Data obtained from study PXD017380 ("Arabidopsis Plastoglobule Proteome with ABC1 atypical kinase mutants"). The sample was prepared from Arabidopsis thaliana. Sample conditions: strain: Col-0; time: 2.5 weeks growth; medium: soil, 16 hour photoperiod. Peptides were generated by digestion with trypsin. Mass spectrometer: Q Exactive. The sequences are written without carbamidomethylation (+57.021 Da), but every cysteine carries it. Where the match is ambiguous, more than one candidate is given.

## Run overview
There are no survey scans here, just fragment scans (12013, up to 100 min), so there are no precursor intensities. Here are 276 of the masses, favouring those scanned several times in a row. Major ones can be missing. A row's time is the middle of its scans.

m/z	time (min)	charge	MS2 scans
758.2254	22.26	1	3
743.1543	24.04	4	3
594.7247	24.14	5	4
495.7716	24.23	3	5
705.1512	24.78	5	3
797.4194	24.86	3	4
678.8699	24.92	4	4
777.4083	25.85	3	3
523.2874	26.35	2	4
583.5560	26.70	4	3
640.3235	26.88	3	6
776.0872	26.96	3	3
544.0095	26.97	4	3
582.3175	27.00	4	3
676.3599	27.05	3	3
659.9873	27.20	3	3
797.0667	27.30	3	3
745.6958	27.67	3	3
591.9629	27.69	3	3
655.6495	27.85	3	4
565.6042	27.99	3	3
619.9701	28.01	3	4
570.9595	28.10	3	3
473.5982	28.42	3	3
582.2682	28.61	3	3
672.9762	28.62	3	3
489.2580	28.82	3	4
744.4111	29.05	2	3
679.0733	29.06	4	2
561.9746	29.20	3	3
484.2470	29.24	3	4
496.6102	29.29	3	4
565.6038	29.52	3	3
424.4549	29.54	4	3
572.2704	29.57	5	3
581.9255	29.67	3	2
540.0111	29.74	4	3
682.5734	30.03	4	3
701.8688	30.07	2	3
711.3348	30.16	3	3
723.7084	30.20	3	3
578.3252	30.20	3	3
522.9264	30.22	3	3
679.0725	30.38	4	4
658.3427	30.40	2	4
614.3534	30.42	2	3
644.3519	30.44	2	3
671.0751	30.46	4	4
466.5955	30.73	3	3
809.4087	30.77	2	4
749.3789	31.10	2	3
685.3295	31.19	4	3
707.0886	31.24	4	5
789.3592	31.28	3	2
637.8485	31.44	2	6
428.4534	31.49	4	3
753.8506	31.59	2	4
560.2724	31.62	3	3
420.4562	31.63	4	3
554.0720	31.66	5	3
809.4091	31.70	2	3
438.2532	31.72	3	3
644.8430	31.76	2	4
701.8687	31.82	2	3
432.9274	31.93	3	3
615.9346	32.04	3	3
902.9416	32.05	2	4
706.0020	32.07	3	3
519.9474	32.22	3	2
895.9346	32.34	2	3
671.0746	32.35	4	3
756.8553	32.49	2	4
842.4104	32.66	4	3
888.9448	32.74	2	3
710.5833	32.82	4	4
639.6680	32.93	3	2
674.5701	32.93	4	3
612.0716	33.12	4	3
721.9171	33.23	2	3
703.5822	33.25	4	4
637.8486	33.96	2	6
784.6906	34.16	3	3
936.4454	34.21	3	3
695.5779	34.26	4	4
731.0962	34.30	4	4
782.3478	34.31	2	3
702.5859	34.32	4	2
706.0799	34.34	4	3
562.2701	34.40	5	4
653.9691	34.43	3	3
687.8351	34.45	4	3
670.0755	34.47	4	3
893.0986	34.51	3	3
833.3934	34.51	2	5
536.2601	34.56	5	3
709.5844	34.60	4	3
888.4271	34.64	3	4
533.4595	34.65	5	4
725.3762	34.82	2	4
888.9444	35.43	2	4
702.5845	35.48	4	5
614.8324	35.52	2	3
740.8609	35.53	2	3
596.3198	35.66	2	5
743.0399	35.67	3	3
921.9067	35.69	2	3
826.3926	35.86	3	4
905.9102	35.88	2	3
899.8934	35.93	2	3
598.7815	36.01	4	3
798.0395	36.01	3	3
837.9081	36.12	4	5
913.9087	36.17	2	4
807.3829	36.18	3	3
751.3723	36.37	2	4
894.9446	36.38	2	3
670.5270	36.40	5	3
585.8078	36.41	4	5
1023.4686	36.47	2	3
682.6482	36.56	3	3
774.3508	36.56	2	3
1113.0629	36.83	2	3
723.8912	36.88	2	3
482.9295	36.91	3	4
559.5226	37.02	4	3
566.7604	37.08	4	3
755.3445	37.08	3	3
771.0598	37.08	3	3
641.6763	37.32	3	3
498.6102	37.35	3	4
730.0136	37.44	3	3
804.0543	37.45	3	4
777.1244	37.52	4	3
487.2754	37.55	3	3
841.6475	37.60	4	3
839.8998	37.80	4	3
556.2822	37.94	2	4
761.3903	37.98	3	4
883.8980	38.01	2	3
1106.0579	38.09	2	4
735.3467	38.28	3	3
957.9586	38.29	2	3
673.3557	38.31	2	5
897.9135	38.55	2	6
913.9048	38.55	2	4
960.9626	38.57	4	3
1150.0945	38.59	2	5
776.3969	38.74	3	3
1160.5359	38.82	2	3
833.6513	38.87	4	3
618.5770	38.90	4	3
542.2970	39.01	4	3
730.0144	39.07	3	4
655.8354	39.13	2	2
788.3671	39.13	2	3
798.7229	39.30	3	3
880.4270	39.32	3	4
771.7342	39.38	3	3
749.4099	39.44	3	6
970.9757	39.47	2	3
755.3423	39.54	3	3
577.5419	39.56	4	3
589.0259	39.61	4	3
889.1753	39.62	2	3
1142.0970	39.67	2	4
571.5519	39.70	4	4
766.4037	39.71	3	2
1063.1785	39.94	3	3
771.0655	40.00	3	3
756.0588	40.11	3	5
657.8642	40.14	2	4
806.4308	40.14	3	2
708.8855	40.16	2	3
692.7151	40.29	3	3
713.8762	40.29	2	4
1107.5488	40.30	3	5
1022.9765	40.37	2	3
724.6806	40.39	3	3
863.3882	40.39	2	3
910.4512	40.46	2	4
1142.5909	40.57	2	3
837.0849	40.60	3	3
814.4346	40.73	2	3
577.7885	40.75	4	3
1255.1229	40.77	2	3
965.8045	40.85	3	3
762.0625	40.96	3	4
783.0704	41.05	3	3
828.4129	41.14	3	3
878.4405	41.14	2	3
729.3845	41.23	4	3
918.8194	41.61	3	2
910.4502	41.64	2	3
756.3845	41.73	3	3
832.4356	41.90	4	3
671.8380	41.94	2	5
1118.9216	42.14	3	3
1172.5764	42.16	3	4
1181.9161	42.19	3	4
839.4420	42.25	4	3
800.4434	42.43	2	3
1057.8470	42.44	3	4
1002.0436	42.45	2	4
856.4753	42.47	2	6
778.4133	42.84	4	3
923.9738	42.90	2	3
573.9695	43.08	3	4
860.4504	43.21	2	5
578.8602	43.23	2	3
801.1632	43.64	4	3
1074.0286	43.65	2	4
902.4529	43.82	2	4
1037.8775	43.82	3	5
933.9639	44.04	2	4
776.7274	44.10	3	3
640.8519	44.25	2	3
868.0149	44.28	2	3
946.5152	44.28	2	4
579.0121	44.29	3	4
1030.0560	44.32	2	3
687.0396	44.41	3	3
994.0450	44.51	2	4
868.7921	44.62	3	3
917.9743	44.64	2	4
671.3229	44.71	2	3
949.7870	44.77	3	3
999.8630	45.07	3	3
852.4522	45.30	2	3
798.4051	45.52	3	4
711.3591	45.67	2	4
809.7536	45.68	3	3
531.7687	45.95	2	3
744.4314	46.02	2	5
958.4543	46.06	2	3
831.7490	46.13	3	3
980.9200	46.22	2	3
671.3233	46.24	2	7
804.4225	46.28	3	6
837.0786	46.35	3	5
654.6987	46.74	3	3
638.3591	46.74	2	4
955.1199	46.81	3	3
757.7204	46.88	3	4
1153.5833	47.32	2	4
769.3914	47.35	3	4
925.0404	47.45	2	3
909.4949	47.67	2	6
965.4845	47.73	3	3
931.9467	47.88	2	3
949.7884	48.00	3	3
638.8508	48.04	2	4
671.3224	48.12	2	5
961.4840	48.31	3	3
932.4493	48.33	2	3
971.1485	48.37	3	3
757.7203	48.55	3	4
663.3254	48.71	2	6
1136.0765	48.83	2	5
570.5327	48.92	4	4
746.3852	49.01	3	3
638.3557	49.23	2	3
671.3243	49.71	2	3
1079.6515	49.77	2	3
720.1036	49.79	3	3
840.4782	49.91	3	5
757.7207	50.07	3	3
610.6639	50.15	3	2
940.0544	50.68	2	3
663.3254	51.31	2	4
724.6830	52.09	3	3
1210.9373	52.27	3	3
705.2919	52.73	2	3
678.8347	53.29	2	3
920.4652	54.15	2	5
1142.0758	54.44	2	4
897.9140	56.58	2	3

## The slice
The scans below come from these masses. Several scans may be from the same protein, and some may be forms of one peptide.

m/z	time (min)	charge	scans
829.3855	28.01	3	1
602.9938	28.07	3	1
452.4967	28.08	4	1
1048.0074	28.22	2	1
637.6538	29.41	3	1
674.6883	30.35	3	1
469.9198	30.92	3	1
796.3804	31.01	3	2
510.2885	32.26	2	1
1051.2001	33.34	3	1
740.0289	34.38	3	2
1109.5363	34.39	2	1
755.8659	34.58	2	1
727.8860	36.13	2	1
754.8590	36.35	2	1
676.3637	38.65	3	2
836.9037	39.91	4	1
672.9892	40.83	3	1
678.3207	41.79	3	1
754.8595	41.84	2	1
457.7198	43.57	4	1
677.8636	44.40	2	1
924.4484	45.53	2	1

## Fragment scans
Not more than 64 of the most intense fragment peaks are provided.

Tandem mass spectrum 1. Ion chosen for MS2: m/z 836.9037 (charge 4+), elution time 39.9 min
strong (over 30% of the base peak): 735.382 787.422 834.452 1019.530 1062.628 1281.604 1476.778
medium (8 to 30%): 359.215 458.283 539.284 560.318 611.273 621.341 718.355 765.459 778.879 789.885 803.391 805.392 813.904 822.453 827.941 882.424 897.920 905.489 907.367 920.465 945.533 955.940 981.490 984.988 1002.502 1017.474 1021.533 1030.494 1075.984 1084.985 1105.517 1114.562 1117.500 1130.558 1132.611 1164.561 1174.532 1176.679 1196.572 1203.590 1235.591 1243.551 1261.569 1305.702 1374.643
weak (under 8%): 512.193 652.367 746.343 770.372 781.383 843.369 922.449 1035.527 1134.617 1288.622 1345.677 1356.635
Candidates, best first:
#1 SAEYM(+15.99)THAPLGSLNSVGGVATEINAVNYVSPR, carrying an aluminium ion in place of three protons (+23.958 Da) at an undetermined site [35%]
#2 something else [65%]
Protein: Photosystem II CP43 reaction center protein (psbC, P56778), if the peptide is right
Ions assigned: y4 458.283, y5 621.341, y6-NH3 718.355, y6 735.382, y14-NH3^2+ 770.372, y14^2+ 778.879, y7 834.452, b8-CH4SO 843.369, y8 905.489, b8 907.367, y18-NH3^2+ 920.465, y9-NH3 1002.502, y9 1019.530, b21^2+ 1030.494, y22^2+ 1114.562, b10 1117.500, y10 1132.611, b11 1174.532, b12-H2O 1243.551, b12 1261.569, b13-H2O 1356.635, b13 1374.643

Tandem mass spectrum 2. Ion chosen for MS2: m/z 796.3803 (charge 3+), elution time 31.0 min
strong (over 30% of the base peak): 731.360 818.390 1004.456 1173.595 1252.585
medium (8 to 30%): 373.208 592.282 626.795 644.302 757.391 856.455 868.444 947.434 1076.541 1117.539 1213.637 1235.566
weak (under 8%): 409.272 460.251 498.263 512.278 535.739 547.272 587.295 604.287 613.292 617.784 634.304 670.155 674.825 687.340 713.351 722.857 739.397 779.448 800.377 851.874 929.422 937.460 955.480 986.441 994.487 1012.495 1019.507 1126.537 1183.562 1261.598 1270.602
Candidates, best first:
#1 IPVVSQDESGNGSLGESPSSSPEK [99%]
Protein: ADP,ATP carrier protein 1, chloroplastic (AATP1, Q39002)
Ions assigned: y3 373.208, y5 547.272, y6 634.304, y7-H2O 713.351, y7 731.360, b7 739.397, y8-H2O 800.377, y8 818.390, b8 868.444, y9-H2O 929.422, b9-H2O 937.460, y9 947.434, b9 955.480, y10-H2O 986.441, b10-H2O 994.487, y10 1004.456, b10 1012.495, y11 1117.539, b11 1126.537, b12 1183.562, b13-H2O 1252.585, y13 1261.598, b13 1270.602

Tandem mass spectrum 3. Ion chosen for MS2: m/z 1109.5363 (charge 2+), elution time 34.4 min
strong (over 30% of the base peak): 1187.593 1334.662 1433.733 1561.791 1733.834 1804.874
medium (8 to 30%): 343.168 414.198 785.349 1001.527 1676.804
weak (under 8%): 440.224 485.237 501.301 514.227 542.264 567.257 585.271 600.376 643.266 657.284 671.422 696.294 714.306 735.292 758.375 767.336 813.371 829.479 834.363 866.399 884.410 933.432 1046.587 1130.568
Candidates, best first:
#1 AEAAAAGDGAVFGEGDSAAVVASPK [99%]
Protein: ADP,ATP carrier protein 1, chloroplastic (AATP1, Q39002)
Ions assigned: b4 343.168, b5 414.198, b6 485.237, y5 501.301, b7 542.264, y6 600.376, b8 657.284, b9-H2O 696.294, b9 714.306, b10-H2O 767.336, b10 785.349, y9 829.479, b11-H2O 866.399, b11 884.410, y11 1001.527, y12 1130.568, y13 1187.593, y14 1334.662, y15 1433.733, y17 1561.791, y18 1676.804, y19 1733.834, y20 1804.874

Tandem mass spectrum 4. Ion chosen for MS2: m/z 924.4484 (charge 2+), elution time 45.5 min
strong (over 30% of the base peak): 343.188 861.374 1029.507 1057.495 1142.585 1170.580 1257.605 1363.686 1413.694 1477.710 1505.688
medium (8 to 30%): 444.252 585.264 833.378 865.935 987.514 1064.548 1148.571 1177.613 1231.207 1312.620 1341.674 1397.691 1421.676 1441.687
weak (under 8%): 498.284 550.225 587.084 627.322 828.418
Candidates, best first:
#1 (+27.99)-GIDRDFEPVLSM(+15.99)TPLN [35%]
#2 something else [65%]
Protein: Photosystem II CP43 reaction center protein (psbC, P56778), if the peptide is right
Ions assigned: y4 444.252, b5 585.264, a7 833.378, b7 861.374, y9 987.514, a9 1029.507, b9 1057.495, a10 1142.585, b10 1170.580, b11 1257.605, b13-CH4SO 1441.687, b13 1505.688

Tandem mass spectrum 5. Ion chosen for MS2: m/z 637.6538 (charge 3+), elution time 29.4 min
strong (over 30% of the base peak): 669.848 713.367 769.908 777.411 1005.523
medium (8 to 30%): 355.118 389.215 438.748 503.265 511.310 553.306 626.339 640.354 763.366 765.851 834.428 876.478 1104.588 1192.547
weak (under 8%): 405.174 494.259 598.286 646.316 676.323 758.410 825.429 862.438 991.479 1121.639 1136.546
Candidates, best first:
#1 ENELSSFVEVHEAHKR [99%]
Protein: COP1-interactive protein 1 (CIP1, F4JZY1)
Ions assigned: y6^2+ 389.215, y7^2+ 438.748, y8-H2O^2+ 494.259, y8^2+ 503.265, y4 511.310, y10^2+ 626.339, y5 640.354, y11^2+ 669.848, y12^2+ 713.367, y13^2+ 769.908, y6 777.411, y14-H2O^2+ 825.429, y14^2+ 834.428, y7 876.478, y8 1005.523, y9 1104.588

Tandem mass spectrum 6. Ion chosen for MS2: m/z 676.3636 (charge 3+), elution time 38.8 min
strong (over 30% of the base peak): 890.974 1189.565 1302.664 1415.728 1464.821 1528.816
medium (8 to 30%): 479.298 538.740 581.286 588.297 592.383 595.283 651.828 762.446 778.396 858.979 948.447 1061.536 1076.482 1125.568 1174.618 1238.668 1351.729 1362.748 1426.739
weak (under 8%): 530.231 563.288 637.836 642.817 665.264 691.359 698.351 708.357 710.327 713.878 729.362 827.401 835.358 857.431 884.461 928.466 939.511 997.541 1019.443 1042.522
Candidates, best first: none found

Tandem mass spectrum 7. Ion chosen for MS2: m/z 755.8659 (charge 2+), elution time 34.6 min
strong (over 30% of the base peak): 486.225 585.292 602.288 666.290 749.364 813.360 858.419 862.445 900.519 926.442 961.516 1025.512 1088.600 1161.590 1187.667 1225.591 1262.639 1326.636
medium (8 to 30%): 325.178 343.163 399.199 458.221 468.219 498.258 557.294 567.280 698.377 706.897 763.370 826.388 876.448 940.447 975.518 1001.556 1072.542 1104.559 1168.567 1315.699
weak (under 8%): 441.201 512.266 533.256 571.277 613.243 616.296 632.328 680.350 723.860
Candidates, best first:
#1 SPTGE(+14.02)VIFGGETM(+15.99)R [90%]
Protein: Photosystem II CP43 reaction center protein (psbC, P56778)
Ions assigned: b4 343.163, b5 486.225, int(PTGE(+14.02)V) 498.258, a6 557.294, b6-H2O 567.280, b6 585.292, y6-CH4SO 602.288, y6 666.290, b7 698.377, y7-CH4SO 749.364, y7 813.360, y8-CH4SO 862.445, y8 926.442, y9-CH4SO 961.516, y9 1025.512, y11-CH4SO 1161.590, y10 1168.567, y11 1225.591, y12-CH4SO 1262.639, y12 1326.636

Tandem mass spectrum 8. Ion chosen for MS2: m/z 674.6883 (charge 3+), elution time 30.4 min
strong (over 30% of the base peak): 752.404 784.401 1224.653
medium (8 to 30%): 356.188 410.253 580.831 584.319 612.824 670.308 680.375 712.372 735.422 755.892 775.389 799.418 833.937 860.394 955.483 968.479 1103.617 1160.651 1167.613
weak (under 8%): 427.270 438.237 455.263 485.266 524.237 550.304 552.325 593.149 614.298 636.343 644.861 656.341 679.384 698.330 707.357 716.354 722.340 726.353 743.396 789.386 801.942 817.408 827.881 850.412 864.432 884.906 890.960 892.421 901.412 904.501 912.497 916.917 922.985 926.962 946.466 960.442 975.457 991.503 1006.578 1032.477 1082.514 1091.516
Candidates, best first:
#1 LGANVGSAQGPTGLGKYLM(+31.99)R [85%]
#2 something else [15%]
Protein: Photosystem II CP43 reaction center protein (psbC, P56778)
Ions assigned: a5 427.270, b5-NH3 438.237, b5 455.263, y8^2+ 485.266, y10^2+ 584.319, y11^2+ 612.824, y4 614.298, y13^2+ 712.372, y14^2+ 755.892, y15-H2O^2+ 775.389, y15^2+ 784.401, y6 799.418, y16^2+ 833.937, y17^2+ 890.960, y7 912.497, y19-NH3^2+ 946.466, y10 1167.613, y11 1224.653

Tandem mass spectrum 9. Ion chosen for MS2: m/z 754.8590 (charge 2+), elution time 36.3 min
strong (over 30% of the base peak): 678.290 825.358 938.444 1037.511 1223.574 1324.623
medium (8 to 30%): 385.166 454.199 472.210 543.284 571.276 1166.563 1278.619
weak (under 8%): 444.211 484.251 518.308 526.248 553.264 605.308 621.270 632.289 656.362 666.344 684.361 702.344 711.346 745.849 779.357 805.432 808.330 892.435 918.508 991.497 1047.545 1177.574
Compared with scan 7, the neutral mass is about 2.01 Da lighter. Shifted by that mass: that scan's y10 to 1166.563, y11 to 1223.574, y12 to 1324.623.
Candidates, best first:
#1 SPTGEVIFGGET(+27.99)MR [80%]
#2 something else [20%]
Protein: Photosystem II CP43 reaction center protein (psbC, P56778), if the peptide is right
Ions assigned: a5 444.211, b5-H2O 454.199, b5 472.210, b6-H2O 553.264, b6 571.276, y5 621.270, a7 656.362, b7-H2O 666.344, y6 678.290, b7 684.361, y13-H2O^2+ 702.344, y13^2+ 711.346, precursor-H2O^2+ 745.849, y7-NH3 808.330, y7 825.358, y8 938.444, y9 1037.511, y10 1166.563, y11 1223.574, y12 1324.623

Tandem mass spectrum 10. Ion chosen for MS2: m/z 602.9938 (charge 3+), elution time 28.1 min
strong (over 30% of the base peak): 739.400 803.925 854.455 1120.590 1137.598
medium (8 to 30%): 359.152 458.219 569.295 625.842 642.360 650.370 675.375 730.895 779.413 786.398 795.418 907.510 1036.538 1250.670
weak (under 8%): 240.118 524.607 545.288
Candidates, best first:
#1 VTEQVLTEKEEAFRK [99%]
Protein: COP1-interactive protein 1 (CIP1, F4JZY1)
Ions assigned: b4 458.219, y9^2+ 569.295, y10^2+ 625.842, y5 650.370, y11^2+ 675.375, y12-NH3^2+ 730.895, y12^2+ 739.400, y6 779.413, y13-NH3^2+ 795.418, y13^2+ 803.925, y14^2+ 854.455, y7 907.510, y8 1036.538, y9 1137.598, y10 1250.670

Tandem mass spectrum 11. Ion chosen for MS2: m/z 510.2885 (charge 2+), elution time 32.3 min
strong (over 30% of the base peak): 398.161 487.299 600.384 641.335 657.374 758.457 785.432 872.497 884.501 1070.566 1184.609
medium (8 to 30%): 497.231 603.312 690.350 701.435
Candidates, best first:
#1 FNGTLALAGR [99%]
Protein: Photosystem II CP43 reaction center protein (psbC, P56778)
Ions assigned: y5 487.299, y6 600.384, y7 701.435, y8 758.457, y9 872.497

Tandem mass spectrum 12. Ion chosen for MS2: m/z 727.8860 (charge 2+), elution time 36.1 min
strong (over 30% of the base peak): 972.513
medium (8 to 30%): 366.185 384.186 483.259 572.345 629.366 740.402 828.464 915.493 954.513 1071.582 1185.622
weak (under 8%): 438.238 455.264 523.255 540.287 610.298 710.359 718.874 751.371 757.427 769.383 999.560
Candidates, best first:
#1 (+27.99)-LGANVGSAQGPTGLGK [85%]
#2 something else [15%]
Protein: Photosystem II CP43 reaction center protein (psbC, P56778)
Ions assigned: b4-H2O 366.185, b4 384.186, a5 455.264, b5 483.259, b6-NH3 523.255, b6 540.287, y6 572.345, b7-NH3 610.298, y7 629.366, precursor-H2O^2+ 718.874, y8-NH3 740.402, y8 757.427, y9 828.464, y10 915.493, y11-H2O 954.513, y11 972.513, y12 1071.582, y13 1185.622

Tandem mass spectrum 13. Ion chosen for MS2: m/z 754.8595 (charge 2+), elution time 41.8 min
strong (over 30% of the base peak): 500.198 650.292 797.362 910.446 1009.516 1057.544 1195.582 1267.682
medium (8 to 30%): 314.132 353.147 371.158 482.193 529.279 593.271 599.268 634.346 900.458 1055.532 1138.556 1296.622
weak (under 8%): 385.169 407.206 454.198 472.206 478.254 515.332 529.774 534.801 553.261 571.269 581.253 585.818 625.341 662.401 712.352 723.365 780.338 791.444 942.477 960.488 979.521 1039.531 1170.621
Candidates, best first:
#1 (+27.99)-SPTGEVIFGGETMR [75%]
#2 S(+27.99)PTGEVIFGGETMR [15%]
The site of the modification is ambiguous.
Protein: Photosystem II CP43 reaction center protein (psbC, P56778)
Ions assigned for the leading candidate: b3 314.132, b4-H2O 353.147, b4 371.158, int(PTGE) 385.169, y3 407.206, a5 472.206, b5-H2O 482.193, b5 500.198, a6 571.269, b6-H2O 581.253, y5 593.271, b6 599.268, y6 650.292, b7 712.352, y7-NH3 780.338, y7 797.362, y8 910.446, y9 1009.516, y10 1138.556, y11 1195.582, y12 1296.622

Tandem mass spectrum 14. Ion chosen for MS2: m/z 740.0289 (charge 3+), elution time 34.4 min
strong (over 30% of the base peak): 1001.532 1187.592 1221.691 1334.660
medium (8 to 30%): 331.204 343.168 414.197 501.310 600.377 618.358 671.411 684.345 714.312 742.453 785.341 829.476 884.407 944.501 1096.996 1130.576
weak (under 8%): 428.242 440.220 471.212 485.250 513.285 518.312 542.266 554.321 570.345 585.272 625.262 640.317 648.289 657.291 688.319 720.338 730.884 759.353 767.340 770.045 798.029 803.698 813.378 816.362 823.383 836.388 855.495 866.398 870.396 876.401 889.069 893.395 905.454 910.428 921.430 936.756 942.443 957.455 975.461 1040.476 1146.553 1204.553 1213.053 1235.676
The same neutral mass as scan 3, at another charge and at about the same time. Shared peaks include that scan's b11, y5, y6, y9, y11, y12, y13 and y14.
Candidates, best first:
#1 AEAAAAGDGAVFGEGDSAAVVASPK [99%]
Protein: ADP,ATP carrier protein 1, chloroplastic (AATP1, Q39002)
Ions assigned: b5 414.197, y5 501.310, b7 542.266, y6 600.377, b8 657.291, y7 671.411, b9 714.312, y8 742.453, b10-H2O 767.340, b10 785.341, y9 829.476, b11-H2O 866.398, b11 884.407, y10 944.501, y11 1001.532, y12 1130.576, y13 1187.592, y14 1334.660

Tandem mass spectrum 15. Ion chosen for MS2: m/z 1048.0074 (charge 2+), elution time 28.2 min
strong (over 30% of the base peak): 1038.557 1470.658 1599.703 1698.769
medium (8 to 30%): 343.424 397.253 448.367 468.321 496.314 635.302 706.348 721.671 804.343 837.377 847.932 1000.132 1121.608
Candidates, best first:
#1 VPTVVESSSSSTVEASNSAEK [90%]
Protein: DEAD-box ATP-dependent RNA helicase 38 (RH38, Q93ZG7)
Ions assigned: a5 468.321, b5 496.314, y6 635.302, y15 1470.658, y16 1599.703, y17 1698.769

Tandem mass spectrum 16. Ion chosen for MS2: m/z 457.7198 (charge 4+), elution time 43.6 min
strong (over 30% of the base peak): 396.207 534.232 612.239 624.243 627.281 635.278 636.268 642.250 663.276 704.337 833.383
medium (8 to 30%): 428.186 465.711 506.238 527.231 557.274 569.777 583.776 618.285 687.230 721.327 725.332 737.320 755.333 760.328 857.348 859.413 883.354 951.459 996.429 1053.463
Candidates, best first:
#1 GIDRDFEPVLSMTPLN + an aluminium ion in place of three protons (+23.958 Da) (site open) [40%]
#2 something else [60%]
Protein: Photosystem II CP43 reaction center protein (psbC, P56778), if the peptide is right
Ions assigned: b9^2+ 527.231, int(DRDF) 534.232, b5 557.274, b10^2+ 583.776, b11-H2O^2+ 618.285, b11^2+ 627.281, b6 704.337, b7 857.348, b9 1053.463

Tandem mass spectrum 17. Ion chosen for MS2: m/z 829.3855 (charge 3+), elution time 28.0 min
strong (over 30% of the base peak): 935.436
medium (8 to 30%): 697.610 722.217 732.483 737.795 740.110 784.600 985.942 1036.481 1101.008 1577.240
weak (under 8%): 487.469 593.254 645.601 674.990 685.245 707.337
Candidates, best first:
#1 SPTETTPGVGSAVEDRPPDSSEDR [60%]
#2 something else [40%]
Protein: Sec-independent protein translocase protein TATC, chloroplastic (TATC, Q9SJV5), if the peptide is right
Ions assigned: y5 593.254, y18^2+ 935.436, y20^2+ 1036.481, y21^2+ 1101.008

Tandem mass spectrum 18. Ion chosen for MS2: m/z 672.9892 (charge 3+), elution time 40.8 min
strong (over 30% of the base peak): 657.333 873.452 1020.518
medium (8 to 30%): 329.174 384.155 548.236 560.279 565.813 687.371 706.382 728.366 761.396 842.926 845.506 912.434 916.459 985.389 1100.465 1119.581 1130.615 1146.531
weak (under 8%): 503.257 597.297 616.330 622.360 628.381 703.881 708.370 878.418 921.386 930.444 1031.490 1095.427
Candidates, best first:
#1 ALYFGGVYDTW(+15.99)APGGGDVR [40%]
#2 something else [60%]
Protein: Photosystem II CP43 reaction center protein (psbC, P56778), if the peptide is right
Ions assigned: y7^2+ 329.174, y5 503.257, y6 560.279, y7 657.333, b7 708.370, y8 728.366, y9-H2O 912.434, y9 930.444, y10 1031.490, y11 1146.531

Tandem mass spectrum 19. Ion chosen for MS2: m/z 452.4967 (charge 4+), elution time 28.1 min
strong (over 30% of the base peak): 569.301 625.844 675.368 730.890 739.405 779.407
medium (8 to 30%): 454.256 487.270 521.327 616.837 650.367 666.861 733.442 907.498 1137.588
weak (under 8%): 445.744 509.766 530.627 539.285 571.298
Same neutral mass as scan 10, in a different charge state and at about the same time. Recurring here: scan 10's y5, y6, y7, y9, y9^2+, y10^2+, y11^2+ and y12^2+.
Candidates, best first:
#1 VTEQVLTEKEEAFRK [99%]
Protein: COP1-interactive protein 1 (CIP1, F4JZY1)
Ions assigned: y7-NH3^2+ 445.744, y7^2+ 454.256, y8-H2O^2+ 509.766, y4 521.327, b5-H2O 539.285, y9^2+ 569.301, y10-H2O^2+ 616.837, y10^2+ 625.844, y5 650.367, y11-NH3^2+ 666.861, y11^2+ 675.368, y12-NH3^2+ 730.890, y12^2+ 739.405, y6 779.407, y7 907.498, y9 1137.588

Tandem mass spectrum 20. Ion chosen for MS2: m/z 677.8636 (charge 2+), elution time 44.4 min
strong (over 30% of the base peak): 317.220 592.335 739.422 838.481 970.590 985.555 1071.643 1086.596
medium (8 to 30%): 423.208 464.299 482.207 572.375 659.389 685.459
Candidates, best first:
#1 NGPTFVFQFLGK [99%]
Protein: Glycerophosphodiester phosphodiesterase GDPDL1 (GDPDL1, Q7Y208)
Ions assigned: y3 317.220, y5 592.335, y6 739.422, y7 838.481, y8 985.555, y9 1086.596
Likely co-fragmented peptide: VALTGDIIALAGLK (2+, m/z 677.92): y6 572.375, y7 685.459, y10 970.590, y11 1071.643

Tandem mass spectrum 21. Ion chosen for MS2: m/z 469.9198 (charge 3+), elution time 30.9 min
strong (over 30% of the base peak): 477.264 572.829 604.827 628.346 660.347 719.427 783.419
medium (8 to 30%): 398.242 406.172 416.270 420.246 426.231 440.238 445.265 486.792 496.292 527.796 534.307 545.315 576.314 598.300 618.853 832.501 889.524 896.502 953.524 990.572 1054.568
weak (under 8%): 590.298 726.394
Candidates, best first:
#1 AQGPTGLGKYLM(+15.99)R [99%]
Protein: Photosystem II CP43 reaction center protein (psbC, P56778)
Ions assigned: int(PTGLG) 426.231, y7-NH3^2+ 440.238, y8-CH4SO^2+ 445.265, y8^2+ 477.264, y9^2+ 527.796, y11-CH4SO^2+ 572.829, y10^2+ 576.314, y4 598.300, y11^2+ 604.827, y12-NH3^2+ 660.347, y5 726.394, y6 783.419, y7-CH4SO 832.501, y8-CH4SO 889.524, y7 896.502, y8 953.524, y9-CH4SO 990.572, y9 1054.568

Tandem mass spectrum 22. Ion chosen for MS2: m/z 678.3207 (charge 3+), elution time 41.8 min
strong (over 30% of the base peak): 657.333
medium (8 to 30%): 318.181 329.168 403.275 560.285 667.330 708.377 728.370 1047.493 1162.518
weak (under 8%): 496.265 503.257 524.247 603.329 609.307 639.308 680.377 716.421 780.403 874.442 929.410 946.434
Candidates, best first:
#1 ALYFGGVYDTW(+31.99)APGGGDVR [90%]
Protein: Photosystem II CP43 reaction center protein (psbC, P56778)
Ions assigned: y7^2+ 329.168, y5 503.257, y10^2+ 524.247, y6 560.285, b6 609.307, y7-H2O 639.308, y7 657.333, a7 680.377, b7 708.377, y8 728.370, y9-NH3 929.410, y9 946.434, y10 1047.493, y11 1162.518

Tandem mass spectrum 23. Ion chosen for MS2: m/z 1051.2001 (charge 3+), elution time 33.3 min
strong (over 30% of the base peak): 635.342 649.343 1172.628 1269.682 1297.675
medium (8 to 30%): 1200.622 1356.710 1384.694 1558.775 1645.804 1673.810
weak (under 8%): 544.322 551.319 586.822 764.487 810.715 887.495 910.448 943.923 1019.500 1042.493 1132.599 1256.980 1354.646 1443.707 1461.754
Candidates, best first:
#1 QLKPTPVSPDGSTAVDS(+27.99)SSPPSTTELQIQR [15%]
#2 QLKPTPVSPDGSTAVDSS(+27.99)SPPSTTELQIQR [15%]
#3 something else [70%]
The site of the modification is ambiguous.
Protein: AT3g61870/F21F14_40 (F21F14.40, Q9M277), if the peptide is right
Ions assigned for the leading candidate: y4 544.322, b5-NH3 551.319, y10^2+ 586.822, y11^2+ 635.342, y7 887.495, y10 1172.628, y11 1269.682, y12 1356.710, b15-NH3 1461.754, y14 1558.775, y15 1673.810

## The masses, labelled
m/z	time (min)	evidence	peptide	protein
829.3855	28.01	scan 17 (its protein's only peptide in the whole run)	SPTETTPGVGSAVEDRPPDSSEDR (uncertain)	TATC, if the peptide is right (rests on one peptide)
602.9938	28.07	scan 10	VTEQVLTEKEEAFRK	CIP1
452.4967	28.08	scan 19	VTEQVLTEKEEAFRK	CIP1
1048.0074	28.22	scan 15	VPTVVESSSSSTVEASNSAEK	RH38
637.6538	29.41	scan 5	ENELSSFVEVHEAHKR	CIP1
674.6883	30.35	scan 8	LGANVGSAQGPTGLGKYLM(+31.99)R	psbC
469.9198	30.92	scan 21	AQGPTGLGKYLM(+15.99)R	psbC
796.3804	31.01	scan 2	IPVVSQDESGNGSLGESPSSSPEK	AATP1
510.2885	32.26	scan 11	FNGTLALAGR	psbC
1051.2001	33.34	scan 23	QLKPTPVSPDGSTAVDS(+27.99)SSPPSTTELQIQR (only a guess)	F21F14.40, if the peptide is right
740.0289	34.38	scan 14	AEAAAAGDGAVFGEGDSAAVVASPK	AATP1
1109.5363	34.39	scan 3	AEAAAAGDGAVFGEGDSAAVVASPK	AATP1
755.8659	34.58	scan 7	SPTGE(+14.02)VIFGGETM(+15.99)R	psbC
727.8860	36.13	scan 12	(+27.99)-LGANVGSAQGPTGLGK	psbC
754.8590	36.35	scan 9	SPTGEVIFGGET(+27.99)MR (uncertain)	psbC, if the peptide is right
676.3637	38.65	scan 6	unknown	-
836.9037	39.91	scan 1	SAEYM(+15.99)THAPLGSLNSVGGVATEINAVNYVSPR with an aluminium ion in place of three protons (+23.958 Da) (unlocalised) (only a guess)	psbC, if the peptide is right
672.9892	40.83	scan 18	ALYFGGVYDTW(+15.99)APGGGDVR (only a guess)	psbC, if the peptide is right
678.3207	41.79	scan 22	ALYFGGVYDTW(+31.99)APGGGDVR	psbC
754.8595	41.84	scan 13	(+27.99)-SPTGEVIFGGETMR (site uncertain)	psbC
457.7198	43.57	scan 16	GIDRDFEPVLSMTPLN + an aluminium ion in place of three protons (+23.958 Da) (site open) (only a guess)	psbC, if the peptide is right
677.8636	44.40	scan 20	NGPTFVFQFLGK	GDPDL1
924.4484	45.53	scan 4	(+27.99)-GIDRDFEPVLSM(+15.99)TPLN (only a guess)	psbC, if the peptide is right

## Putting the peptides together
- Scans 2, 3 and 14: 2 peptides of ADP,ATP carrier protein 1, chloroplastic (AATP1, Q39002). These scans cover residues 80-104 and 595-618 of its 624 residues.
- Scans 5, 10 and 19: 2 peptides of COP1-interactive protein 1 (CIP1, F4JZY1). These scans cover residues 835-850 and 1409-1423 of its 1586 residues.
- Scans 7, 8, 11, 12, 13, 21 and 22: 6 peptides of Photosystem II CP43 reaction center protein (psbC, P56778). These scans cover residues 17-26, 179-197 and 324-357 of its 473 residues. Scans 1, 4, 9, 16 and 18 may belong here too.